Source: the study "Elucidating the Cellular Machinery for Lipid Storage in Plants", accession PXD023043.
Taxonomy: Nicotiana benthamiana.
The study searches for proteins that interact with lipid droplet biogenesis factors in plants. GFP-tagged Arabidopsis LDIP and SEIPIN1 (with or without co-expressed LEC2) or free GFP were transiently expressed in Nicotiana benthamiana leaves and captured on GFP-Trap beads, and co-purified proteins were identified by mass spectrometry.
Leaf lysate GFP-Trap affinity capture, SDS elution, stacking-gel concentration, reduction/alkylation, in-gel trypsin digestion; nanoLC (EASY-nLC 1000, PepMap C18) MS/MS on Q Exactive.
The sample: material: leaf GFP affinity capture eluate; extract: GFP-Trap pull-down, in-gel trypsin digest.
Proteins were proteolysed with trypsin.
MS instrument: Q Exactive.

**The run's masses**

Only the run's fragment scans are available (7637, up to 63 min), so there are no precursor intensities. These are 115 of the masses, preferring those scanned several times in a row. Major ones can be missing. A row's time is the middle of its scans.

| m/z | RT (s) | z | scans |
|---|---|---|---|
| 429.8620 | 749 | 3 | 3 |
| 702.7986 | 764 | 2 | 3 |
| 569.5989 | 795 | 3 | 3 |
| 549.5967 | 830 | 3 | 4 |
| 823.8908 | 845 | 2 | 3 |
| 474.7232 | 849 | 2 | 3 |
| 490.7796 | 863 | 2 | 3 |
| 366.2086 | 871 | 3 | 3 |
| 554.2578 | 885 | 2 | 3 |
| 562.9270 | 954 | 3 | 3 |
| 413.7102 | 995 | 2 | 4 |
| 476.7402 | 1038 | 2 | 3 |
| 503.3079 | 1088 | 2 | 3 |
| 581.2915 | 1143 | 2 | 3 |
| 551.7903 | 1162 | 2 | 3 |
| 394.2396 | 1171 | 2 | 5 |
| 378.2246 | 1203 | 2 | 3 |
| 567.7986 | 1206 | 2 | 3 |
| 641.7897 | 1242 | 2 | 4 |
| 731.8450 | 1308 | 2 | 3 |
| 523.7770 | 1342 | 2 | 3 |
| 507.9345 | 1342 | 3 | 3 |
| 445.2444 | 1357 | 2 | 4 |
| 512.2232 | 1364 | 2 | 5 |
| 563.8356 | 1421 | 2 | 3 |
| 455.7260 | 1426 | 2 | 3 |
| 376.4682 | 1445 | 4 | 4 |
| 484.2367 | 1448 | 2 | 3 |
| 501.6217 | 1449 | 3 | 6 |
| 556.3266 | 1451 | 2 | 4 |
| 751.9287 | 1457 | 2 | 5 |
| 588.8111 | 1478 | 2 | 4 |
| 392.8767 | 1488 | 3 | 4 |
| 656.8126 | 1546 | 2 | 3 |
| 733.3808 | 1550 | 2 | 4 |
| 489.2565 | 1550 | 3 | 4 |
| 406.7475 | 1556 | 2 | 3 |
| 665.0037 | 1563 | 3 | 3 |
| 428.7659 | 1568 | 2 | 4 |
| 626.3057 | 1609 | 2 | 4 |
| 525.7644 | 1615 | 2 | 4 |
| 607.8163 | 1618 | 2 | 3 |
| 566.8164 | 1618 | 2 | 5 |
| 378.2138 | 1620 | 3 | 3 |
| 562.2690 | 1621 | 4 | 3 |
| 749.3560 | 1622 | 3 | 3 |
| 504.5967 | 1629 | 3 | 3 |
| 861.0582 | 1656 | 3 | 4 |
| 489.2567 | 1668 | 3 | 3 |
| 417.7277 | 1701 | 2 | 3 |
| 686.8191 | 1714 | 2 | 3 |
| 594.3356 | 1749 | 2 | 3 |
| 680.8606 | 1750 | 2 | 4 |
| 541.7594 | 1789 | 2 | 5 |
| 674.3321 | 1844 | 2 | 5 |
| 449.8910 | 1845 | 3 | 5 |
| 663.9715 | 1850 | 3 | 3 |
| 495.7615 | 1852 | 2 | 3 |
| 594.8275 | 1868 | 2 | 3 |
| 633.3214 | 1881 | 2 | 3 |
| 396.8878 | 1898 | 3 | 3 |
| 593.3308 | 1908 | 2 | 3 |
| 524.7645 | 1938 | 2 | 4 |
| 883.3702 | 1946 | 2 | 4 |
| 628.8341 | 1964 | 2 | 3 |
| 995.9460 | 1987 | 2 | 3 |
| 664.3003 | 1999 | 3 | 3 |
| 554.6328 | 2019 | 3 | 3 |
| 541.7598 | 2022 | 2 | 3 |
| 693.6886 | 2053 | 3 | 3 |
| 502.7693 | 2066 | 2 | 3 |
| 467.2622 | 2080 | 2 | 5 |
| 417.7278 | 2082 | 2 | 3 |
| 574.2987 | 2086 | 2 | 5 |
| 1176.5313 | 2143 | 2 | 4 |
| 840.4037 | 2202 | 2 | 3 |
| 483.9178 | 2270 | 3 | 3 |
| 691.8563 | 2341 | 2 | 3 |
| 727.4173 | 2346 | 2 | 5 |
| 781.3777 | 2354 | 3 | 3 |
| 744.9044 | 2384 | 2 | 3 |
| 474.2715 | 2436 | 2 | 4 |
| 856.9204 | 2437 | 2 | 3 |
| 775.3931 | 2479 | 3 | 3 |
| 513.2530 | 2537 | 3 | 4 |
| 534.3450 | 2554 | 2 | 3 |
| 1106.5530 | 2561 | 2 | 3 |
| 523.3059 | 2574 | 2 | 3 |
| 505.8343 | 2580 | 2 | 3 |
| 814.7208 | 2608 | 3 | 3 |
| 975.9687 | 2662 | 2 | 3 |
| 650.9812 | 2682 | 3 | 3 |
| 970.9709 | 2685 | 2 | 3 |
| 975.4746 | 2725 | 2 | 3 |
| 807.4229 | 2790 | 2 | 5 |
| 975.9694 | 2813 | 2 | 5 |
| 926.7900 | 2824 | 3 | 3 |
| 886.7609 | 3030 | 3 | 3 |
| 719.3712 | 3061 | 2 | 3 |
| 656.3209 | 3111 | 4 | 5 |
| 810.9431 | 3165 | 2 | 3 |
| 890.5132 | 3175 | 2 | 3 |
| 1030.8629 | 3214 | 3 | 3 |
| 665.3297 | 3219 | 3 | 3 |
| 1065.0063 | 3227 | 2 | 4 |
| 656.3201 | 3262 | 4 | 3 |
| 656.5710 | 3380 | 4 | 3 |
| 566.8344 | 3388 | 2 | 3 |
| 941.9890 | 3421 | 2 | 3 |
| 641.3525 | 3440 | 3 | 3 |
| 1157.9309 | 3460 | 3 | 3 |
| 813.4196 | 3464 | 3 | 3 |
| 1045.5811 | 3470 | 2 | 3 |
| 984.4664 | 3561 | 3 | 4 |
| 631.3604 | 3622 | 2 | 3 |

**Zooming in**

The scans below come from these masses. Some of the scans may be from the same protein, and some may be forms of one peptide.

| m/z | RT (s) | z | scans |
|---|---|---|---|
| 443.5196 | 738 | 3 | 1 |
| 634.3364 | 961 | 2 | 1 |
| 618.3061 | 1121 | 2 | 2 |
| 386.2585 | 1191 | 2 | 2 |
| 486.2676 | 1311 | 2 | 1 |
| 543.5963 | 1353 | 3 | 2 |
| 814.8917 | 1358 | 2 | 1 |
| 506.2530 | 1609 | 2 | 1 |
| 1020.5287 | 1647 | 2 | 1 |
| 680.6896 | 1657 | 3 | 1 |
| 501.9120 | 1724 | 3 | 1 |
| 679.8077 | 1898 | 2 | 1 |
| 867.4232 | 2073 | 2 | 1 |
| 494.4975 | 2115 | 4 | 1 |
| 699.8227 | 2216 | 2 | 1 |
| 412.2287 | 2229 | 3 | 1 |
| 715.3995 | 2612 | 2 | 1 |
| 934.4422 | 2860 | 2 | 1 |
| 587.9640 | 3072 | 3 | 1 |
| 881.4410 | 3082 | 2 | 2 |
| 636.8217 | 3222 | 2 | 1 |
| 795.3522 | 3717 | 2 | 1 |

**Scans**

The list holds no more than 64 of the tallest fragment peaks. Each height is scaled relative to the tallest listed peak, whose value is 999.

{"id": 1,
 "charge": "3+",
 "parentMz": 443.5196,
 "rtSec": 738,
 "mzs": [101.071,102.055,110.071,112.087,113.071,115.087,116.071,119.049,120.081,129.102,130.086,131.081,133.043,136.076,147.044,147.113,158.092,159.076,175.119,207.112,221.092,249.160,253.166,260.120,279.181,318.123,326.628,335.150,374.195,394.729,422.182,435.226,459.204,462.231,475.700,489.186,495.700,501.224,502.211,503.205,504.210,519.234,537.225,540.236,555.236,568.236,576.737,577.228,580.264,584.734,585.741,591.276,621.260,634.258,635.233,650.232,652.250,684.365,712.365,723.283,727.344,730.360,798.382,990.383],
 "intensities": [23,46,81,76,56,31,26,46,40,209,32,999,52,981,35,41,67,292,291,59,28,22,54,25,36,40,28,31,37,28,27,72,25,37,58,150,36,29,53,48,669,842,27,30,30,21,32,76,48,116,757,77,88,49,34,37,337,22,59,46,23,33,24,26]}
Peptide candidates:
  SAYGC(cam)RDPSC(cam)R: 99%
From: V-type proton ATPase subunit a (LOC107799704, A0A1S4AP74, Nicotiana tabacum)
Fragment assignments: 112.087 (R-NH3 immonium) | 131.081 (a2) | 133.043 (C(cam) immonium) | 136.076 (Y immonium) | 158.092 (y1-NH3) | 159.076 (b2) | 175.119 (y1) | 221.092 (internal-YG) | 260.120 (y4²⁺) | 318.123 (y2-NH3) | 335.150 (y2) | 422.182 (y3) | 475.700 (y7²⁺) | 489.186 (internal-GC(cam)RD) | 495.700 (y8-NH3²⁺) | 501.224 (y4-H2O) | 502.211 (y4-NH3) | 504.210 (y8²⁺) | 519.234 (y4) | 537.225 (internal-YGC(cam)R) | 576.737 (y9-H2O²⁺) | 577.228 (y9-NH3²⁺) | 585.741 (y9²⁺) | 621.260 (y10²⁺) | 634.258 (y5) | 990.383 (y8-NH3)

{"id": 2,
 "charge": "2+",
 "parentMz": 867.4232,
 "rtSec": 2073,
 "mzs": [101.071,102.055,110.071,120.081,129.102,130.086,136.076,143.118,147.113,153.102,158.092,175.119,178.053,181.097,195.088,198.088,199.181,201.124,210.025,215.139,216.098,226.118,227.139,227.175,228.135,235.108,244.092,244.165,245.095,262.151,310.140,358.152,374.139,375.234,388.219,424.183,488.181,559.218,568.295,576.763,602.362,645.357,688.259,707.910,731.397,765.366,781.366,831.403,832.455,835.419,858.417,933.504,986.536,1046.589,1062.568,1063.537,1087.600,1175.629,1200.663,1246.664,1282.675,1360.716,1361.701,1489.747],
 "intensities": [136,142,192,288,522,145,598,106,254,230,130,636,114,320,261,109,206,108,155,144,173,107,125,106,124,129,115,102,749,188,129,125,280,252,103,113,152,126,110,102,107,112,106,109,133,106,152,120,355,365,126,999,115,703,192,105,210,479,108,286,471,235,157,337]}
Peptide candidates:
  PM(ox)ENAELTTEQVLSR: 99%
From: V-type proton ATPase subunit H (LOC104239628, A0A1U7XNY3, Nicotiana sylvestris)
Fragment assignments: 101.071 (Q immonium) | 102.055 (E immonium) | 158.092 (y1-NH3) | 175.119 (y1) | 181.097 (b2-CH4SO) | 201.124 (internal-LS) | 215.139 (internal-LT) | 216.098 (internal-EN-CO) | 228.135 (internal-QV) | 244.092 (internal-EN) | 245.095 (b2) | 262.151 (y2) | 310.140 (b3-CH4SO) | 374.139 (b3) | 375.234 (y3) | 424.183 (b4-CH4SO) | 488.181 (b4) | 559.218 (b5) | 602.362 (y5) | 688.259 (b6) | 731.397 (y6) | 832.455 (y7) | 835.419 (p-CH4SO²⁺) | 858.417 (p-H2O²⁺) | 933.504 (y8) | 1046.589 (y9) | 1175.629 (y10) | 1246.664 (y11) | 1360.716 (y12) | 1489.747 (y13)

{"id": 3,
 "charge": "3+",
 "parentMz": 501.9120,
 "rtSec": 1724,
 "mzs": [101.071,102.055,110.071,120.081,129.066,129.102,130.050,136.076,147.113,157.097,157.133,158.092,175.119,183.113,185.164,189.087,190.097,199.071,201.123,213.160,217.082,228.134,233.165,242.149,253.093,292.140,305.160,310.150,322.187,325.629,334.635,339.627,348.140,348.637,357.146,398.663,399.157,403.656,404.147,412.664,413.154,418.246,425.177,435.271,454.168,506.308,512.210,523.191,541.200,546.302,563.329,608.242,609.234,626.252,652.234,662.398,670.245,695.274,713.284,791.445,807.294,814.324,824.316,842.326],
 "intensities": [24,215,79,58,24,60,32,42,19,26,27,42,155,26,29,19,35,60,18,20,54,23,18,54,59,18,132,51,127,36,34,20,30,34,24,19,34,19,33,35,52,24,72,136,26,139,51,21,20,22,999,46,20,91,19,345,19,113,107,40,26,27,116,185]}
Peptide candidates:
  ATHDSNSEVGAIFR: 99%
From: V-type proton ATPase subunit a (LOC107799704, A0A1S4AP74, Nicotiana tabacum)
Fragment assignments: 101.071 (internal-GA-CO) | 102.055 (E immonium) | 110.071 (H immonium) | 120.081 (F immonium) | 129.066 (internal-GA) | 129.102 (internal-VG-CO) | 157.097 (internal-VG) | 158.092 (y1-NH3) | 175.119 (y1) | 189.087 (internal-SE-CO) | 199.071 (internal-SE-H2O) | 217.082 (internal-SE) | 228.134 (internal-VGA) | 242.149 (internal-GAI) | 253.093 (internal-HD) | 292.140 (b3-H2O) | 305.160 (y2-NH3) | 310.150 (b3) | 322.187 (y2) | 348.140 (b7-H2O²⁺) | 357.146 (b7²⁺) | 412.664 (b8-H2O²⁺) | 413.154 (b8-NH3²⁺) | 418.246 (y3-NH3) | 425.177 (b4) | 435.271 (y3) | 454.168 (internal-HDSN) | 506.308 (y4) | 512.210 (b5) | 546.302 (y5-NH3) | 563.329 (y5) | 608.242 (b6-H2O) | 626.252 (b6) | 662.398 (y6) | 695.274 (b7-H2O) | 713.284 (b7) | 791.445 (y7) | 824.316 (b8-H2O) | 842.326 (b8)

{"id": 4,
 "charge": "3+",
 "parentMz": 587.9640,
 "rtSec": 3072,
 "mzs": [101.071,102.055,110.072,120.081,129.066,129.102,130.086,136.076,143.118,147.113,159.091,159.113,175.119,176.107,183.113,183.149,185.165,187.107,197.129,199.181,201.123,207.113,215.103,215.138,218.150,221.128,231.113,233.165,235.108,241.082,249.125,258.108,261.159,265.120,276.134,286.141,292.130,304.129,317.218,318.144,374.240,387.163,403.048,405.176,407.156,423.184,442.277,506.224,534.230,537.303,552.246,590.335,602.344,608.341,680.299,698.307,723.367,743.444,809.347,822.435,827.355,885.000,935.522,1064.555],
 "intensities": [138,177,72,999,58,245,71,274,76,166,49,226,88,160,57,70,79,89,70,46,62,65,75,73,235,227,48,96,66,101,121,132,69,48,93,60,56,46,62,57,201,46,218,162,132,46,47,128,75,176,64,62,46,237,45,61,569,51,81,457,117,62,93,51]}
Peptide candidates:
  FTSSFQEIVDAYGVAK: 99%
From: V-type proton ATPase subunit a (LOC107799704, A0A1S4AP74, Nicotiana tabacum)
Fragment assignments: 101.071 (Q immonium) | 102.055 (E immonium) | 120.081 (F immonium) | 129.102 (y1-H2O) | 130.086 (y1-NH3) | 136.076 (Y immonium) | 147.113 (y1) | 159.113 (y3²⁺) | 187.107 (internal-VD-CO) | 201.123 (y2-NH3) | 207.113 (internal-SF-CO) | 215.103 (internal-VD) | 218.150 (y2) | 221.128 (a2) | 231.113 (b2-H2O) | 235.108 (internal-SF) | 249.125 (b2) | 258.108 (internal-QE) | 276.134 (internal-FQ) | 286.141 (internal-VDA) | 292.130 (internal-AYG) | 317.218 (y3) | 318.144 (b3-H2O) | 374.240 (y4) | 405.176 (b4-H2O) | 407.156 (internal-DAYG) | 423.184 (b4) | 537.303 (y5) | 552.246 (b5-H2O) | 608.341 (y6) | 680.299 (b6-H2O) | 723.367 (y7) | 809.347 (b7-H2O) | 822.435 (y8) | 827.355 (b7) | 935.522 (y9) | 1064.555 (y10)

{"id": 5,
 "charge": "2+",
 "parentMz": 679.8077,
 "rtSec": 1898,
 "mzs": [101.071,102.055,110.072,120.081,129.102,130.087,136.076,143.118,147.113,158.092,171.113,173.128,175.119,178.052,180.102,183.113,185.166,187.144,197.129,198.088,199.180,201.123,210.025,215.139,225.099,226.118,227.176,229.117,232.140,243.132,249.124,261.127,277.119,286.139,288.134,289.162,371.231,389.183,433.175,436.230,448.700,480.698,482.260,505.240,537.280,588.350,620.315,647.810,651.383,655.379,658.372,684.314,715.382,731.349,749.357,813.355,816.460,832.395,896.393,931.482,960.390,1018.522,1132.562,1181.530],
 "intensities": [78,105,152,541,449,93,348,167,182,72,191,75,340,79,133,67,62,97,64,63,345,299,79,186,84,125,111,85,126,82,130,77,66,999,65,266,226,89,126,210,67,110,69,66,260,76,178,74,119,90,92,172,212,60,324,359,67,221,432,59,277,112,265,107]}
Peptide candidates:
  LGDIM(ox)EM(ox)TFGGR: 99%
From: V-type proton ATPase subunit a (LOC107799704, A0A1S4AP74, Nicotiana tabacum)
Fragment assignments: 102.055 (E immonium) | 120.081 (F immonium) | 143.118 (a2) | 158.092 (y1-NH3) | 171.113 (b2) | 175.119 (y1) | 232.140 (y2) | 286.139 (b3) | 289.162 (y3) | 433.175 (internal-GDIM(ox)) | 436.230 (y4) | 448.700 (y8-CH4SO²⁺) | 480.698 (y8²⁺) | 482.260 (b5-CH4SO) | 537.280 (y5) | 620.315 (y6-CH4SO) | 647.810 (p-CH4SO²⁺) | 684.314 (y6) | 749.357 (y7-CH4SO) | 813.355 (y7) | 896.393 (y8-CH4SO) | 960.390 (y8) | 1181.530 (y11-CH4SO)

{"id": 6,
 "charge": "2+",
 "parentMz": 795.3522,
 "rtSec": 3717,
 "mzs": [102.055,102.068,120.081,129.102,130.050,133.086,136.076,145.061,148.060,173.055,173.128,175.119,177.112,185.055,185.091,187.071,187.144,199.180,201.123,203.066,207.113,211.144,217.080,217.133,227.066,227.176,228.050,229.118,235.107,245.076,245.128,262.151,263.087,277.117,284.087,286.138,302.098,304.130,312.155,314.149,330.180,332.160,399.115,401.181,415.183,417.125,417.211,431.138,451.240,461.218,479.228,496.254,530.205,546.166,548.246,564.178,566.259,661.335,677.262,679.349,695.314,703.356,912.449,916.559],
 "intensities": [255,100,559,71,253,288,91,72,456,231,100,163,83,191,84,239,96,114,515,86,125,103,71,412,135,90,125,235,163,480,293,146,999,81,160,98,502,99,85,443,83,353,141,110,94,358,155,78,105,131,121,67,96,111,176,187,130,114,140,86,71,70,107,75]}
Peptide candidates:
  FSPFSFSLIDGEDE: 99%
From: V-type proton ATPase subunit a (LOC107799704, A0A1S4AP74, Nicotiana tabacum)
Fragment assignments: 102.055 (E immonium) | 120.081 (F immonium) | 130.050 (y1-H2O) | 145.061 (internal-DG-CO) | 148.060 (y1) | 173.055 (internal-DG) | 173.128 (internal-SL-CO) | 185.091 (internal-SP) | 187.071 (internal-GE) | 199.180 (internal-LI-CO) | 201.123 (internal-SL) | 207.113 (a2) | 217.133 (internal-PF-CO) | 227.176 (internal-LI) | 229.118 (internal-ID) | 235.107 (b2) | 245.076 (y2-H2O) | 245.128 (internal-PF) | 263.087 (y2) | 284.087 (internal-DGE-H2O) | 286.138 (internal-IDG) | 302.098 (internal-DGE) | 314.149 (b3-H2O) | 332.160 (b3) | 415.183 (internal-IDGE) | 417.125 (internal-DGED) | 431.138 (y4-H2O) | 461.218 (b4-H2O) | 479.228 (b4) | 546.166 (y5-H2O) | 548.246 (b5-H2O) | 564.178 (y5) | 566.259 (b5) | 677.262 (y6) | 695.314 (b6-H2O)

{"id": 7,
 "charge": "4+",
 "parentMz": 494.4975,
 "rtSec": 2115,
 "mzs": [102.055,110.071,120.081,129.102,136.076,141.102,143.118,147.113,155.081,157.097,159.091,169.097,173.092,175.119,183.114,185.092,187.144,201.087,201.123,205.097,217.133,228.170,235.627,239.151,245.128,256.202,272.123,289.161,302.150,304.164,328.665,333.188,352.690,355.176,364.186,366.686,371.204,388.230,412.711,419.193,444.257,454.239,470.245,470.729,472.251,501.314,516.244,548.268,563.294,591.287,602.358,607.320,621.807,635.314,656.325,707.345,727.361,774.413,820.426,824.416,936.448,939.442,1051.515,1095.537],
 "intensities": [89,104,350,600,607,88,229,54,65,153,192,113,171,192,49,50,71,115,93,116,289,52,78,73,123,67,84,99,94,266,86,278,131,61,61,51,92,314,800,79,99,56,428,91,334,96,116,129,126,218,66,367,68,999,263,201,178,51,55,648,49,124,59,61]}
Peptide candidates:
  VRDTYPFGVDPAWHGTR selected as M+1: 99%
From: V-type proton ATPase subunit a (LOC107799704, A0A1S4AP74, Nicotiana tabacum)
Fragment assignments: 110.071 (H immonium) | 120.081 (b2-NH3²⁺) | 129.102 (internal-GV-CO) | 136.076 (Y immonium) | 141.102 (internal-PA-CO) | 157.097 (internal-GV) | 159.091 (W immonium) | 169.097 (internal-PA) | 175.119 (y1) | 205.097 (internal-FG) | 217.133 (internal-PF-CO) | 235.627 (y4²⁺) | 239.151 (b2-NH3) | 245.128 (internal-PF) | 272.123 (internal-GVD) | 302.150 (internal-PFG) | 304.164 (internal-FGV) | 328.665 (y5²⁺) | 333.188 (y3) | 355.176 (y6-H2O²⁺) | 364.186 (y6²⁺) | 366.686 (b6²⁺) | 371.204 (b3) | 412.711 (y7²⁺) | 419.193 (internal-FGVD) | 444.257 (a4) | 454.239 (b4-H2O) | 470.245 (y4) | 472.251 (b4) | 516.244 (internal-PFGVD) | 548.268 (y10²⁺) | 607.320 (a5) | 621.807 (y11²⁺) | 635.314 (b5) | 656.325 (y5) | 727.361 (y6) | 824.416 (y7) | 936.448 (b8) | 939.442 (y8) | 1095.537 (y10)

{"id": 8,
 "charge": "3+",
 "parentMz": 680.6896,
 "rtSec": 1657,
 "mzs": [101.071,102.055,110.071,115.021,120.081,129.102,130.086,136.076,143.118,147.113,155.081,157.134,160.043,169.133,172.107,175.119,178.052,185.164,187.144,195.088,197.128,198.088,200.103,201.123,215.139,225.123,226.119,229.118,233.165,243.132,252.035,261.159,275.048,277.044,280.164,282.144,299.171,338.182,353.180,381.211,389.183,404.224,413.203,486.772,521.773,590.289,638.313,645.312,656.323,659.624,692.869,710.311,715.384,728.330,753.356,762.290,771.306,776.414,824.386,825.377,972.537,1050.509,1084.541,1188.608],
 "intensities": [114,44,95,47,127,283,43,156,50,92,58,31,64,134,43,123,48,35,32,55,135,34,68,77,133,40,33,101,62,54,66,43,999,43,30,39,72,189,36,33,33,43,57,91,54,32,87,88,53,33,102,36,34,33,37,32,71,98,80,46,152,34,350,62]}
Peptide candidates:
  QAVVEEPVTDPVSGEKVEK: 90%
From: V-type proton ATPase subunit a (LOC107799704, A0A1S4AP74, Nicotiana tabacum)
Fragment assignments: 101.071 (a1) | 102.055 (E immonium) | 129.102 (y1-H2O) | 130.086 (y1-NH3) | 147.113 (y1) | 172.107 (a2) | 200.103 (b2) | 282.144 (b3-NH3) | 299.171 (b3) | 381.211 (b4-NH3) | 413.203 (internal-PVTD) | 486.772 (y9²⁺) | 638.313 (b6-H2O) | 656.323 (b6) | 692.869 (y13²⁺) | 776.414 (y7) | 972.537 (y9) | 1050.509 (b10-H2O) | 1188.608 (y11)

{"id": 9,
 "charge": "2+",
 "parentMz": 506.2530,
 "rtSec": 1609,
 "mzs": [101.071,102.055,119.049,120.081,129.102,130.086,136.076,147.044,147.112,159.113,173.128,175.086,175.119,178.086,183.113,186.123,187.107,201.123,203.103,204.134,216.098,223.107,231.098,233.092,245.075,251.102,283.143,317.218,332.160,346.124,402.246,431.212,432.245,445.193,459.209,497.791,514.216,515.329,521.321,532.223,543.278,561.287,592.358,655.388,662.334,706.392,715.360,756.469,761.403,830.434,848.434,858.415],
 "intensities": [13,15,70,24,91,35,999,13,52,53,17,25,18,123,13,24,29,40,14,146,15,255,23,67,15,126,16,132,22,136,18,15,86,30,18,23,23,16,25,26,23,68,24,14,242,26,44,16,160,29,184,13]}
Peptide candidates:
  YSVTEDLGK: 99%
From: V-type proton ATPase subunit a (LOC107799704, A0A1S4AP74, Nicotiana tabacum)
Fragment assignments: 102.055 (E immonium) | 129.102 (y1-H2O) | 130.086 (y1-NH3) | 136.076 (Y immonium) | 147.112 (y1) | 173.128 (internal-VT-CO) | 183.113 (internal-VT-H2O) | 186.123 (y2-H2O) | 187.107 (y2-NH3) | 201.123 (internal-VT) | 203.103 (internal-TE-CO) | 204.134 (y2) | 223.107 (a2) | 231.098 (internal-TE) | 233.092 (b2-H2O) | 245.075 (internal-ED) | 251.102 (b2) | 317.218 (y3) | 332.160 (b3-H2O) | 346.124 (internal-TED) | 432.245 (y4) | 445.193 (internal-VTED) | 459.209 (internal-TEDL) | 543.278 (y5-H2O) | 561.287 (y5) | 662.334 (y6) | 761.403 (y7) | 848.434 (y8)

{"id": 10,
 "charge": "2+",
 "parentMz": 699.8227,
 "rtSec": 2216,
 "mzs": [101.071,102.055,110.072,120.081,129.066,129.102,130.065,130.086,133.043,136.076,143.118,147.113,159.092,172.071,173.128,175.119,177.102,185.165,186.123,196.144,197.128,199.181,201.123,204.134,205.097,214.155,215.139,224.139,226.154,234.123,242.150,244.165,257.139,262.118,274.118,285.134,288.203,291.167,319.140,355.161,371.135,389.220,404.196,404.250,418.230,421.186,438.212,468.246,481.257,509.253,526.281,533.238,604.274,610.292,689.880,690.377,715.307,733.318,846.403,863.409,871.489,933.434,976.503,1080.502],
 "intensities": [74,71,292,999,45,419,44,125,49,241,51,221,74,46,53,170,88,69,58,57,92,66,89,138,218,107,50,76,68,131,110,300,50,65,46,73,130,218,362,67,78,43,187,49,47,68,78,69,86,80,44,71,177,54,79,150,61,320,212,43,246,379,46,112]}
Peptide candidates:
  FGNFSIEAEC(cam)PK: 99%
From: glutathione transferase (LOC104230211, A0A1U7WRP0, Nicotiana sylvestris)
Fragment assignments: 102.055 (E immonium) | 120.081 (F immonium) | 129.102 (y1-H2O) | 130.086 (y1-NH3) | 133.043 (C(cam) immonium) | 147.113 (y1) | 172.071 (internal-GN) | 173.128 (internal-SI-CO) | 177.102 (a2) | 201.123 (internal-SI) | 205.097 (b2) | 226.154 (y2-H2O) | 234.123 (internal-NF-CO) | 244.165 (y2) | 262.118 (internal-NF) | 319.140 (b3) | 404.196 (y3) | 533.238 (y4) | 604.274 (y5) | 715.307 (y6-H2O) | 733.318 (y6) | 846.403 (y7) | 933.434 (y8) | 1080.502 (y9)
Apparently also in the isolation window: QLFHPEQLISGK (2+), giving 204.134 (y2) | 242.150 (b2) | 291.167 (y3) | 389.220 (b3) | 404.250 (y4) | 871.489 (y8)

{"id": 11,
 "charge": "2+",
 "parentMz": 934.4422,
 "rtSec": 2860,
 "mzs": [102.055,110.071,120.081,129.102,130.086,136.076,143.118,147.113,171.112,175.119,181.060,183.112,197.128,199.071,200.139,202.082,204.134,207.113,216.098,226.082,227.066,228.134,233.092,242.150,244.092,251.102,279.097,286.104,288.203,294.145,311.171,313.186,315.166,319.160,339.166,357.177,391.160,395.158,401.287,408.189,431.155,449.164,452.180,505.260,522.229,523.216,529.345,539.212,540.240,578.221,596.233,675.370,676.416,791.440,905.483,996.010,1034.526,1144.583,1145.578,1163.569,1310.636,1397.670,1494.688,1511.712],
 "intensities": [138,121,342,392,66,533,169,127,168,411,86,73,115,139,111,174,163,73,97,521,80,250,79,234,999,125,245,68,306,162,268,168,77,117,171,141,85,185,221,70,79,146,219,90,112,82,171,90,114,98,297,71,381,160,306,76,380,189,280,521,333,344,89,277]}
Peptide candidates:
  ENINSFEENDFQILR: 99%
From: V-type proton ATPase subunit H (LOC104239628, A0A1U7XNY3, Nicotiana sylvestris)
Fragment assignments: 102.055 (a1) | 120.081 (F immonium) | 175.119 (y1) | 200.139 (internal-NI-CO) | 202.082 (internal-NS) | 216.098 (a2) | 226.082 (b2-H2O) | 227.066 (b2-NH3) | 228.134 (internal-NI) | 242.150 (internal-QI) | 244.092 (b2) | 288.203 (y2) | 315.166 (internal-INS) | 339.166 (b3-H2O) | 357.177 (b3) | 391.160 (internal-DFQ) | 401.287 (y3) | 529.345 (y4) | 540.240 (b5-H2O) | 676.416 (y5) | 791.440 (y6) | 905.483 (y7) | 1034.526 (y8) | 1163.569 (y9) | 1310.636 (y10) | 1397.670 (y11) | 1494.688 (y12-NH3) | 1511.712 (y12)

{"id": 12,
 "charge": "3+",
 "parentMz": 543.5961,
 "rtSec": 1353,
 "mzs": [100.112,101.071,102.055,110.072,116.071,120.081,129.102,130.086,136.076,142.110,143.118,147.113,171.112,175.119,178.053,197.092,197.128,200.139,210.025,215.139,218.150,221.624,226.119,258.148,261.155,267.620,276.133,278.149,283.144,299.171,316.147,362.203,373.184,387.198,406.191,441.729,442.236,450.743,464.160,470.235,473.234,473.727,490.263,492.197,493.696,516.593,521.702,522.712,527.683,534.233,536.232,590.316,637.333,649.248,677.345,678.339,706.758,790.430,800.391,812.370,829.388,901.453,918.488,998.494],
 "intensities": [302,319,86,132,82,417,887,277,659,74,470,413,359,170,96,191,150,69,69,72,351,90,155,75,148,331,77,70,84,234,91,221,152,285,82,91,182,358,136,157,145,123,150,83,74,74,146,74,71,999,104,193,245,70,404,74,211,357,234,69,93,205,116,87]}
Peptide candidates:
  TREM(ox)PPTYFQTNK: 99%
From: V-type proton ATPase subunit a (LOC107799704, A0A1S4AP74, Nicotiana tabacum)
Fragment assignments: 101.071 (Q immonium) | 102.055 (E immonium) | 120.081 (F immonium) | 129.102 (y1-H2O) | 130.086 (y1-NH3) | 136.076 (Y immonium) | 147.113 (y1) | 261.155 (y2) | 267.620 (b4²⁺) | 316.147 (b5²⁺) | 362.203 (y3) | 387.198 (b3) | 406.191 (b7-H2O²⁺) | 470.235 (b4-CH4SO) | 473.234 (y4-NH3) | 490.263 (y4) | 534.233 (b4) | 637.333 (y5) | 800.391 (y6) | 829.388 (b7) | 998.494 (y8)

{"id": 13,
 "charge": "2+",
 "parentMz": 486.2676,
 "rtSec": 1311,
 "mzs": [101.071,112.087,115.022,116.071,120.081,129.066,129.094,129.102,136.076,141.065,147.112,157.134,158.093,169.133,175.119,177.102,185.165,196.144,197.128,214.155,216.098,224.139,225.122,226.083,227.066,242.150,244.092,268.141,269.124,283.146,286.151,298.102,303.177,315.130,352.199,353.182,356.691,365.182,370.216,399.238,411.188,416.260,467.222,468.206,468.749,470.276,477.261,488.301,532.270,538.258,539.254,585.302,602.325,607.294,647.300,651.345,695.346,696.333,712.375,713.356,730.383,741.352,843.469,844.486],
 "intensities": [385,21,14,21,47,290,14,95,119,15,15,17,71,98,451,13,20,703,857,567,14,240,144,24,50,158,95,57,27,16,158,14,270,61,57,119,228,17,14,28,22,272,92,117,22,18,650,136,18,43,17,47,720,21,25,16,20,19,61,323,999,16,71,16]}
Peptide candidates:
  QIQDALQR: 99%
From: V-type proton ATPase subunit a (LOC107799704, A0A1S4AP74, Nicotiana tabacum)
Fragment assignments: 101.071 (a1) | 112.087 (R-NH3 immonium) | 158.093 (y1-NH3) | 175.119 (y1) | 214.155 (a2) | 216.098 (internal-QD-CO) | 224.139 (b2-H2O) | 225.122 (b2-NH3) | 242.150 (b2) | 244.092 (internal-QD) | 286.151 (y2-NH3) | 303.177 (y2) | 315.130 (internal-QDA) | 352.199 (b3-H2O) | 353.182 (b3-NH3) | 356.691 (y6-H2O²⁺) | 399.238 (y3-NH3) | 416.260 (y3) | 467.222 (b4-H2O) | 468.206 (b4-NH3) | 470.276 (y4-NH3) | 477.261 (p-H2O²⁺) | 538.258 (b5-H2O) | 585.302 (y5-NH3) | 602.325 (y5) | 651.345 (b6-H2O) | 712.375 (y6-H2O) | 713.356 (y6-NH3) | 730.383 (y6) | 843.469 (y7)

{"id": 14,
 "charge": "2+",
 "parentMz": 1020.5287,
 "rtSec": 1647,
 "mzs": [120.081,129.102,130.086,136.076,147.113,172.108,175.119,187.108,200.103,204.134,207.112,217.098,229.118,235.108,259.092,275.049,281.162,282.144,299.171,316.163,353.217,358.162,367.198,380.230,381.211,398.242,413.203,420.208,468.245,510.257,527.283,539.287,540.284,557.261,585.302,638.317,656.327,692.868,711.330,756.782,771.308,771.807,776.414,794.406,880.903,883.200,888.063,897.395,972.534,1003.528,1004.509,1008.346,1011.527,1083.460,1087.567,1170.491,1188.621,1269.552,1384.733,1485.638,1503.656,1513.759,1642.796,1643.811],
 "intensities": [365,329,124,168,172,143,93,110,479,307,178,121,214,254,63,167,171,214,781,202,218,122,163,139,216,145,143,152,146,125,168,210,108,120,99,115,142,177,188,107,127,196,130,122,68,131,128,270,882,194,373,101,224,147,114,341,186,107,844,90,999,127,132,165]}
The same neutral mass as scan 8, in a different charge state and at about the same time. The peaks in common include that scan's b2, b3, b6, y1, y7, y9, y11 and y13²⁺.
Peptide candidates:
  QAVVEEPVTDPVSGEKVEK: 99%
From: V-type proton ATPase subunit a (LOC107799704, A0A1S4AP74, Nicotiana tabacum)
Fragment assignments: 129.102 (y1-H2O) | 130.086 (y1-NH3) | 147.113 (y1) | 172.108 (a2) | 187.108 (internal-VS) | 200.103 (b2) | 229.118 (internal-VE) | 259.092 (internal-EE) | 281.162 (b3-H2O) | 282.144 (b3-NH3) | 299.171 (b3) | 358.162 (internal-VEE) | 380.230 (b4-H2O) | 381.211 (b4-NH3) | 398.242 (b4) | 413.203 (internal-PVTD) | 510.257 (b5-NH3) | 527.283 (b5) | 638.317 (b6-H2O) | 656.327 (b6) | 692.868 (y13²⁺) | 776.414 (y7) | 972.534 (y9) | 1011.527 (p-H2O²⁺) | 1087.567 (y10) | 1188.621 (y11) | 1384.733 (y13) | 1513.759 (y14) | 1642.796 (y15) | 1643.811 (y15 iso1)

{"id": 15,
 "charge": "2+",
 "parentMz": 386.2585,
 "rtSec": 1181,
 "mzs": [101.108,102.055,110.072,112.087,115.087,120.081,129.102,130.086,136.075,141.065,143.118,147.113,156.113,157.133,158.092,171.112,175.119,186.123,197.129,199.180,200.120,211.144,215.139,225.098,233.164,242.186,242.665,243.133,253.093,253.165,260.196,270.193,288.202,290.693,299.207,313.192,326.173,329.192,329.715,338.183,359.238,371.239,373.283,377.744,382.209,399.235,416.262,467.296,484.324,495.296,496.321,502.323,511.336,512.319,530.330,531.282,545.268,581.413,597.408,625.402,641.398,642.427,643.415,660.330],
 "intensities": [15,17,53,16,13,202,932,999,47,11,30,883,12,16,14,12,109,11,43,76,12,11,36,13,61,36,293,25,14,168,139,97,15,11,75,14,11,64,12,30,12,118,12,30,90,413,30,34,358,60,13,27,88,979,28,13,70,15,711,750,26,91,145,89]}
Peptide candidates:
  KGVNIIK: 95%
From: monodehydroascorbate reductase (NADH) (LOC104243374, A0A1U7Y148, Nicotiana sylvestris)
Fragment assignments: 101.108 (a1) | 129.102 (y1-H2O) | 130.086 (y1-NH3) | 147.113 (y1) | 186.123 (b2) | 200.120 (b4²⁺) | 242.186 (y2-H2O) | 260.196 (y2) | 371.239 (a4) | 373.283 (y3) | 377.744 (p-NH3²⁺) | 382.209 (b4-NH3) | 399.235 (b4) | 484.324 (a5) | 495.296 (b5-NH3) | 512.319 (b5) | 597.408 (a6) | 625.402 (b6) | 643.415 (y6)

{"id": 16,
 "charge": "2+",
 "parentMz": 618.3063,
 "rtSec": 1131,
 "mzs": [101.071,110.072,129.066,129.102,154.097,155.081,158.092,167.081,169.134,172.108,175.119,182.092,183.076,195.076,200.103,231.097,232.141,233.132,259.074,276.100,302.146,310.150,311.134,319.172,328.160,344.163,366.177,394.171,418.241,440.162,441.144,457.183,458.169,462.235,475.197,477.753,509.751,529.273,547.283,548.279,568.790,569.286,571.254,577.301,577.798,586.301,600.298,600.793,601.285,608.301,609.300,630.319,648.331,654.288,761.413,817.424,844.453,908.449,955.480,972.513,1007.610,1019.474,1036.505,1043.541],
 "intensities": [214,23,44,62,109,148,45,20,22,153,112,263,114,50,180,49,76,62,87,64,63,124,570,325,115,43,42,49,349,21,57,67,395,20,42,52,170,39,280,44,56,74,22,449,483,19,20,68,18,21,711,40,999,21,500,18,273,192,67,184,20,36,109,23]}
Peptide candidates:
  QAQM(ox)ITEVSGR: 99%
From: V-type proton ATPase subunit a (LOC107799704, A0A1S4AP74, Nicotiana tabacum)
Fragment assignments: 101.071 (a1) | 158.092 (y1-NH3) | 172.108 (a2) | 175.119 (y1) | 182.092 (b2-H2O) | 183.076 (b2-NH3) | 200.103 (b2) | 231.097 (internal-TE) | 232.141 (y2) | 276.100 (internal-QM(ox)) | 302.146 (y3-NH3) | 310.150 (b3-H2O) | 311.134 (b3-NH3) | 319.172 (y3) | 328.160 (b3) | 418.241 (y4) | 457.183 (b4-H2O) | 458.169 (b4-NH3) | 475.197 (b4) | 509.751 (y9-H2O²⁺) | 529.273 (y5-H2O) | 547.283 (y5) | 571.254 (b5-NH3) | 609.300 (p-H2O²⁺) | 630.319 (y6-H2O) | 648.331 (y6) | 761.413 (y7) | 844.453 (y8-CH4SO) | 908.449 (y8) | 972.513 (y9-CH4SO) | 1019.474 (y9-NH3) | 1036.505 (y9) | 1043.541 (y10-CH4SO)

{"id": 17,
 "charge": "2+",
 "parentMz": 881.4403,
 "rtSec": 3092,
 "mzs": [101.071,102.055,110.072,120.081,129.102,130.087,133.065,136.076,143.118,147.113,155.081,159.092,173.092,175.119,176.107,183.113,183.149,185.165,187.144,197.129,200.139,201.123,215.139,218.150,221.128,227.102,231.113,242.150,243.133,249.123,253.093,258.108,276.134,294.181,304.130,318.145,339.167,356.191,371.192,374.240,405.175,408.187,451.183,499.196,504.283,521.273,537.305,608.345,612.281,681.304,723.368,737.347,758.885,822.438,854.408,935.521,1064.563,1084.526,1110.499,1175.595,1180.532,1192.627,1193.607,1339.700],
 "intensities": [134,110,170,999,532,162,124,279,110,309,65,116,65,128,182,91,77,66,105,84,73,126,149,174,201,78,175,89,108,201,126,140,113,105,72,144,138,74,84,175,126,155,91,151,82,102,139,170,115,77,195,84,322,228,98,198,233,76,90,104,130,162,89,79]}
Same neutral mass as scan 4, in a different charge state and at about the same time. The peaks in common include scan 4's y2, y4, y5, y6, y7, y8, y9 and y10.
Peptide candidates:
  FTSSFQEIVDAYGVAK: 99%
From: V-type proton ATPase subunit a (LOC107799704, A0A1S4AP74, Nicotiana tabacum)
Fragment assignments: 101.071 (Q immonium) | 102.055 (E immonium) | 120.081 (F immonium) | 129.102 (y1-H2O) | 130.087 (y1-NH3) | 136.076 (Y immonium) | 147.113 (y1) | 200.139 (y2-H2O) | 201.123 (y2-NH3) | 215.139 (internal-EI-CO) | 218.150 (y2) | 221.128 (a2) | 231.113 (b2-H2O) | 243.133 (internal-EI) | 249.123 (b2) | 258.108 (internal-QE) | 276.134 (internal-FQ) | 318.145 (b3-H2O) | 371.192 (internal-QEI) | 374.240 (y4) | 405.175 (b4-H2O) | 537.305 (y5) | 608.345 (y6) | 723.368 (y7) | 822.438 (y8) | 935.521 (y9) | 1064.563 (y10) | 1175.595 (y11-NH3) | 1192.627 (y11) | 1339.700 (y12)

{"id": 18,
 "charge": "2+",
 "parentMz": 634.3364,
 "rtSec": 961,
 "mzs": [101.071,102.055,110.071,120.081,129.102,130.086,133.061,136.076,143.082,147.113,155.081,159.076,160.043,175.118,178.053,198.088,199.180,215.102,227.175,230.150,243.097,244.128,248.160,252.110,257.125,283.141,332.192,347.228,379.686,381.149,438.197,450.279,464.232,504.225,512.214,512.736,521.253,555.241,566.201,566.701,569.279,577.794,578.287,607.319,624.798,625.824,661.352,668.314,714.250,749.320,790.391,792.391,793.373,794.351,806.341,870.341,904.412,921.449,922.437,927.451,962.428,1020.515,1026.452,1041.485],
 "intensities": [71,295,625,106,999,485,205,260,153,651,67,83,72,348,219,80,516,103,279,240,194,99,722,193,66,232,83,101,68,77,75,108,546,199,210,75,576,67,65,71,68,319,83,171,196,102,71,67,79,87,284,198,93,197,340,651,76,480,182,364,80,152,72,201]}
Peptide candidates:
  LLNHENAEVTK: 99%
From: V-type proton ATPase subunit H (LOC104239628, A0A1U7XNY3, Nicotiana sylvestris)
Fragment assignments: 102.055 (E immonium) | 110.071 (H immonium) | 129.102 (y1-H2O) | 130.086 (y1-NH3) | 147.113 (y1) | 199.180 (a2) | 227.175 (b2) | 230.150 (y2-H2O) | 248.160 (y2) | 252.110 (internal-NH) | 347.228 (y3) | 381.149 (internal-NHE) | 464.232 (y8²⁺) | 512.736 (y9-NH3²⁺) | 521.253 (y9²⁺) | 569.279 (y10-NH3²⁺) | 577.794 (y10²⁺) | 607.319 (b5) | 625.824 (p-NH3²⁺) | 661.352 (y6) | 790.391 (y7) | 792.391 (b7) | 904.412 (b8-NH3) | 921.449 (b8) | 927.451 (y8) | 1020.515 (b9) | 1041.485 (y9)

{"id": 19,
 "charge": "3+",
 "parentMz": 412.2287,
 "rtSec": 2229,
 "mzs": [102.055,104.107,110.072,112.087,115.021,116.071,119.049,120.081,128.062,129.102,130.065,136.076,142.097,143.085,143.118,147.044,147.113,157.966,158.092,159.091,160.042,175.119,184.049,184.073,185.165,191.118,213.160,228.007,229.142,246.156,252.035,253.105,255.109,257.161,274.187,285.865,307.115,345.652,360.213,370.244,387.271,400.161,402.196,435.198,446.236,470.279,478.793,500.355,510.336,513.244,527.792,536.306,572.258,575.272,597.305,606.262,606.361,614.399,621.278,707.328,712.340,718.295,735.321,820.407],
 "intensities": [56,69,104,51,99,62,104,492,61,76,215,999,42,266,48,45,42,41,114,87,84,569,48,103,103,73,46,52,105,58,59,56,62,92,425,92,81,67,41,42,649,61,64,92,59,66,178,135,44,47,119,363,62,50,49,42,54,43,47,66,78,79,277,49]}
Peptide candidates:
  YDRWNILVR: 99%
From: V-type proton ATPase subunit a (LOC107799704, A0A1S4AP74, Nicotiana tabacum)
Fragment assignments: 112.087 (R-NH3 immonium) | 136.076 (Y immonium) | 158.092 (y1-NH3) | 159.091 (W immonium) | 175.119 (y1) | 185.165 (internal-LV-CO) | 213.160 (internal-LV) | 257.161 (y2-NH3) | 274.187 (y2) | 370.244 (y3-NH3) | 387.271 (y3) | 435.198 (b3) | 470.279 (y7-NH3²⁺) | 478.793 (y7²⁺) | 500.355 (y4) | 527.792 (y8-NH3²⁺) | 536.306 (y8²⁺) | 572.258 (internal-DRWN) | 614.399 (y5) | 621.278 (b4) | 707.328 (a5) | 718.295 (b5-NH3) | 735.321 (b5)

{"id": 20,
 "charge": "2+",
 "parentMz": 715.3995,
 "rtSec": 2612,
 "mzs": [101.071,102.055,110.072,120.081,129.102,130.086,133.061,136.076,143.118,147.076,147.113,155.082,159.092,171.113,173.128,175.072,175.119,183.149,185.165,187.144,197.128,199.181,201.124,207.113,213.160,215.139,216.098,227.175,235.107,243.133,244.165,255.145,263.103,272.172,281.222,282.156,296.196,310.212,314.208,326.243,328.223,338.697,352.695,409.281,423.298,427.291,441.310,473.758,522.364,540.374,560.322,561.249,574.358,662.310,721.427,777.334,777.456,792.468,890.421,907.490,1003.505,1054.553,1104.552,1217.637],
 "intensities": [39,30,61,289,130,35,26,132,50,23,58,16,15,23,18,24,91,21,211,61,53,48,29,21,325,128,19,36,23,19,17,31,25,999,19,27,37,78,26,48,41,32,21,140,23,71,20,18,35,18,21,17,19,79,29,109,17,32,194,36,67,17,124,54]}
Peptide candidates:
  VLITILDTSSDPR: 99%
From: V-type proton ATPase subunit H (LOC104239628, A0A1U7XNY3, Nicotiana sylvestris)
Fragment assignments: 147.076 (internal-SS-CO) | 175.072 (internal-SS) | 175.119 (y1) | 185.165 (a2) | 187.144 (internal-IT-CO) | 197.128 (internal-IT-H2O) | 199.181 (internal-LI-CO) | 213.160 (b2) | 215.139 (internal-IT) | 227.175 (internal-LI) | 255.145 (y2-NH3) | 272.172 (y2) | 310.212 (internal-LIT-H2O) | 326.243 (b3) | 328.223 (internal-LIT) | 409.281 (b4-H2O) | 427.291 (b4) | 441.310 (internal-LITI) | 522.364 (b5-H2O) | 540.374 (b5) | 662.310 (y6) | 777.334 (y7) | 890.421 (y8) | 1003.505 (y9) | 1104.552 (y10) | 1217.637 (y11)

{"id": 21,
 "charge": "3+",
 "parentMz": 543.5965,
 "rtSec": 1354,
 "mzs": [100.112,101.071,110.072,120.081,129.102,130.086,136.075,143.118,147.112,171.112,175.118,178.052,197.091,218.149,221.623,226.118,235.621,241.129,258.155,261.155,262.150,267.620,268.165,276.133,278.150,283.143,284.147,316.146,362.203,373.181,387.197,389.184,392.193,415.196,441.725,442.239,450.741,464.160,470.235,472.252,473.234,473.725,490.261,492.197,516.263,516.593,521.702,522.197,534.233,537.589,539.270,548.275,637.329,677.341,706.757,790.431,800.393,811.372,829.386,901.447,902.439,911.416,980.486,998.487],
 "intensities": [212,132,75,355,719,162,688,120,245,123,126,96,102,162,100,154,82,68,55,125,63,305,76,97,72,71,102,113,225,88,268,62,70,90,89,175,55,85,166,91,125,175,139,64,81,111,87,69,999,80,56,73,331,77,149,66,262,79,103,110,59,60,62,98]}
The same precursor as scan 12 and at about the same time. Shared peaks include scan 12's b7, y1, y2, y3, y4, y5, y6 and y8.
Peptide candidates:
  TREM(ox)PPTYFQTNK: 99%
From: V-type proton ATPase subunit a (LOC107799704, A0A1S4AP74, Nicotiana tabacum)
Fragment assignments: 101.071 (Q immonium) | 120.081 (F immonium) | 129.102 (y1-H2O) | 130.086 (y1-NH3) | 136.075 (Y immonium) | 147.112 (y1) | 241.129 (b2-NH3) | 258.155 (b2) | 261.155 (y2) | 267.620 (b4²⁺) | 276.133 (internal-FQ) | 316.146 (b5²⁺) | 362.203 (y3) | 387.197 (b3) | 415.196 (b7²⁺) | 470.235 (b4-CH4SO) | 472.252 (y4-H2O) | 473.234 (y4-NH3) | 490.261 (y4) | 534.233 (b4) | 537.589 (p-H2O³⁺) | 539.270 (y9-H2O²⁺) | 548.275 (y9²⁺) | 637.329 (y5) | 800.393 (y6) | 811.372 (b7-H2O) | 829.386 (b7) | 901.447 (y7) | 980.486 (y8-H2O) | 998.487 (y8)

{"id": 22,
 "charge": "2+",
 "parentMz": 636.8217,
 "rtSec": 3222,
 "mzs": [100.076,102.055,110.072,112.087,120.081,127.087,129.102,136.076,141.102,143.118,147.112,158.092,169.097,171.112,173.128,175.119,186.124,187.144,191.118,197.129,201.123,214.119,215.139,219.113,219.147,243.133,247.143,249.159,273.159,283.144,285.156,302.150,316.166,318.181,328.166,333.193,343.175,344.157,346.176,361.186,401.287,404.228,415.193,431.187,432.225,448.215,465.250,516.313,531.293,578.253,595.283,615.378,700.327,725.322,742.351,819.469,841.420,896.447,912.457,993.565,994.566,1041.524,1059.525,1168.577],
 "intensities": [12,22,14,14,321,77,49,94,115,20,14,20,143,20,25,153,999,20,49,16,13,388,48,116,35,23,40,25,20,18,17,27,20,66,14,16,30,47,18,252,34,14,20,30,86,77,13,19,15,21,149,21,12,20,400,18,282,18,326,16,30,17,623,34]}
Peptide candidates:
  NVFAVFFSGER: 99%
From: V-type proton ATPase subunit a (LOC107799704, A0A1S4AP74, Nicotiana tabacum)
Fragment assignments: 102.055 (E immonium) | 112.087 (R-NH3 immonium) | 120.081 (F immonium) | 143.118 (internal-AV-CO) | 158.092 (y1-NH3) | 171.112 (internal-AV) | 175.119 (y1) | 186.124 (a2) | 191.118 (internal-FA-CO) | 214.119 (b2) | 219.113 (internal-FA) | 219.147 (internal-VF-CO) | 247.143 (internal-VF) | 318.181 (internal-VFA) | 333.193 (a3) | 343.175 (b3-H2O) | 344.157 (b3-NH3) | 361.186 (b3) | 404.228 (a4) | 415.193 (b4-NH3) | 431.187 (y4-NH3) | 432.225 (b4) | 448.215 (y4) | 465.250 (internal-FAVF) | 531.293 (b5) | 578.253 (y5-NH3) | 595.283 (y5) | 725.322 (y6-NH3) | 742.351 (y6) | 841.420 (y7) | 912.457 (b8) | 1041.524 (y9-H2O) | 1059.525 (y9)

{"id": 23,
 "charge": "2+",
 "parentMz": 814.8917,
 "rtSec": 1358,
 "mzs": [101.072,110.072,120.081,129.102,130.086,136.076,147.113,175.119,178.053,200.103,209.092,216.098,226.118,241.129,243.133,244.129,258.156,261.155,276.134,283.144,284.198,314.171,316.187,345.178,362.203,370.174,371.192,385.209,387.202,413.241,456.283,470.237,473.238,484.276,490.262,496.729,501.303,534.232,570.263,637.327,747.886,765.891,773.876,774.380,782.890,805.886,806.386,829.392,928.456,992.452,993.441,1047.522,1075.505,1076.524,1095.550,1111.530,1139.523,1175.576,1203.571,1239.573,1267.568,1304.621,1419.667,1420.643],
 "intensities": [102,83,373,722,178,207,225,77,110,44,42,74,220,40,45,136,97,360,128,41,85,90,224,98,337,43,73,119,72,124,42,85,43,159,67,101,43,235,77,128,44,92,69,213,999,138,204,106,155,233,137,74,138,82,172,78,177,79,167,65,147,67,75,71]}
Same neutral mass as scan 21, at another charge and at about the same time. Shared peaks include that scan's b3, b4, b7, y1, y2, y3, y4 and y5.
Peptide candidates:
  TREM(ox)PPTYFQTNK: 99%
From: V-type proton ATPase subunit a (LOC107799704, A0A1S4AP74, Nicotiana tabacum)
Fragment assignments: 101.072 (Q immonium) | 120.081 (F immonium) | 129.102 (y1-H2O) | 130.086 (y1-NH3) | 136.076 (Y immonium) | 147.113 (y1) | 216.098 (internal-TN) | 241.129 (b2-NH3) | 244.129 (y2-NH3) | 258.156 (b2) | 261.155 (y2) | 276.134 (internal-FQ) | 345.178 (y3-NH3) | 362.203 (y3) | 370.174 (b3-NH3) | 387.202 (b3) | 470.237 (b4-CH4SO) | 473.238 (y4-NH3) | 490.262 (y4) | 496.729 (b8²⁺) | 534.232 (b4) | 570.263 (b9²⁺) | 637.327 (y5) | 782.890 (p-CH4SO²⁺) | 805.886 (p-H2O²⁺) | 806.386 (p-NH3²⁺) | 829.392 (b7) | 928.456 (b8-CH4SO) | 992.452 (b8) | 1095.550 (y9) | 1111.530 (a9) | 1139.523 (b9) | 1267.568 (b10) | 1304.621 (b11-CH4SO)

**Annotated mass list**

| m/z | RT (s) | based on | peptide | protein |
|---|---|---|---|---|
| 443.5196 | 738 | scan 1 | SAYGC(cam)RDPSC(cam)R | V-type proton ATPase subunit a (A0A1S4AP74) |
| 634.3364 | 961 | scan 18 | LLNHENAEVTK | V-type proton ATPase subunit H (A0A1U7XNY3) |
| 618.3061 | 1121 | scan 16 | QAQM(ox)ITEVSGR | V-type proton ATPase subunit a (A0A1S4AP74) |
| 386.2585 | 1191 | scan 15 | KGVNIIK | monodehydroascorbate reductase (NADH) (A0A1U7Y148) |
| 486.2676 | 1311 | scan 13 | QIQDALQR | V-type proton ATPase subunit a (A0A1S4AP74) |
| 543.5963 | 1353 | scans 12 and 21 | TREM(ox)PPTYFQTNK | V-type proton ATPase subunit a (A0A1S4AP74) |
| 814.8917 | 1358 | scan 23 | TREM(ox)PPTYFQTNK | V-type proton ATPase subunit a (A0A1S4AP74) |
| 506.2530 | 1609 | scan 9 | YSVTEDLGK | V-type proton ATPase subunit a (A0A1S4AP74) |
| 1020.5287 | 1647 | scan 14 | QAVVEEPVTDPVSGEKVEK | V-type proton ATPase subunit a (A0A1S4AP74) |
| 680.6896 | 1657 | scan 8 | QAVVEEPVTDPVSGEKVEK | V-type proton ATPase subunit a (A0A1S4AP74) |
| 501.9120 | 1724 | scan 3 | ATHDSNSEVGAIFR | V-type proton ATPase subunit a (A0A1S4AP74) |
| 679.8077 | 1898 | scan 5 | LGDIM(ox)EM(ox)TFGGR | V-type proton ATPase subunit a (A0A1S4AP74) |
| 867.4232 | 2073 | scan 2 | PM(ox)ENAELTTEQVLSR | V-type proton ATPase subunit H (A0A1U7XNY3) |
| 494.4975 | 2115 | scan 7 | VRDTYPFGVDPAWHGTR selected as M+1 | V-type proton ATPase subunit a (A0A1S4AP74) |
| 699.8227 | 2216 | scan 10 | FGNFSIEAEC(cam)PK | glutathione transferase (A0A1U7WRP0) |
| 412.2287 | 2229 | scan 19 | YDRWNILVR | V-type proton ATPase subunit a (A0A1S4AP74) |
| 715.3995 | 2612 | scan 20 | VLITILDTSSDPR | V-type proton ATPase subunit H (A0A1U7XNY3) |
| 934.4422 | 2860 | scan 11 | ENINSFEENDFQILR | V-type proton ATPase subunit H (A0A1U7XNY3) |
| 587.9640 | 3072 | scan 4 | FTSSFQEIVDAYGVAK | V-type proton ATPase subunit a (A0A1S4AP74) |
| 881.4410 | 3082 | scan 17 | FTSSFQEIVDAYGVAK | V-type proton ATPase subunit a (A0A1S4AP74) |
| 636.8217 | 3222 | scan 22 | NVFAVFFSGER | V-type proton ATPase subunit a (A0A1S4AP74) |
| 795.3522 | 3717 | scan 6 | FSPFSFSLIDGEDE | V-type proton ATPase subunit a (A0A1S4AP74) |

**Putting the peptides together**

- Scans 1, 3, 4, 5, 6, 7, 8, 9, 12, 13, 14, 16, 17, 19, 21, 22 and 23: 13 peptides of V-type proton ATPase subunit a (LOC107799704, A0A1S4AP74, Nicotiana tabacum). These scans cover residues 222-251, 268-287, 313-321, 355-376, 380-408, 458-469, 500-510, 520-536 and 806-819 of its 819 residues.
- Scans 2, 11, 18 and 20: 4 peptides of V-type proton ATPase subunit H (LOC104239628, A0A1U7XNY3, Nicotiana sylvestris). These scans cover residues 2-16, 361-388 and 423-433 of its 454 residues.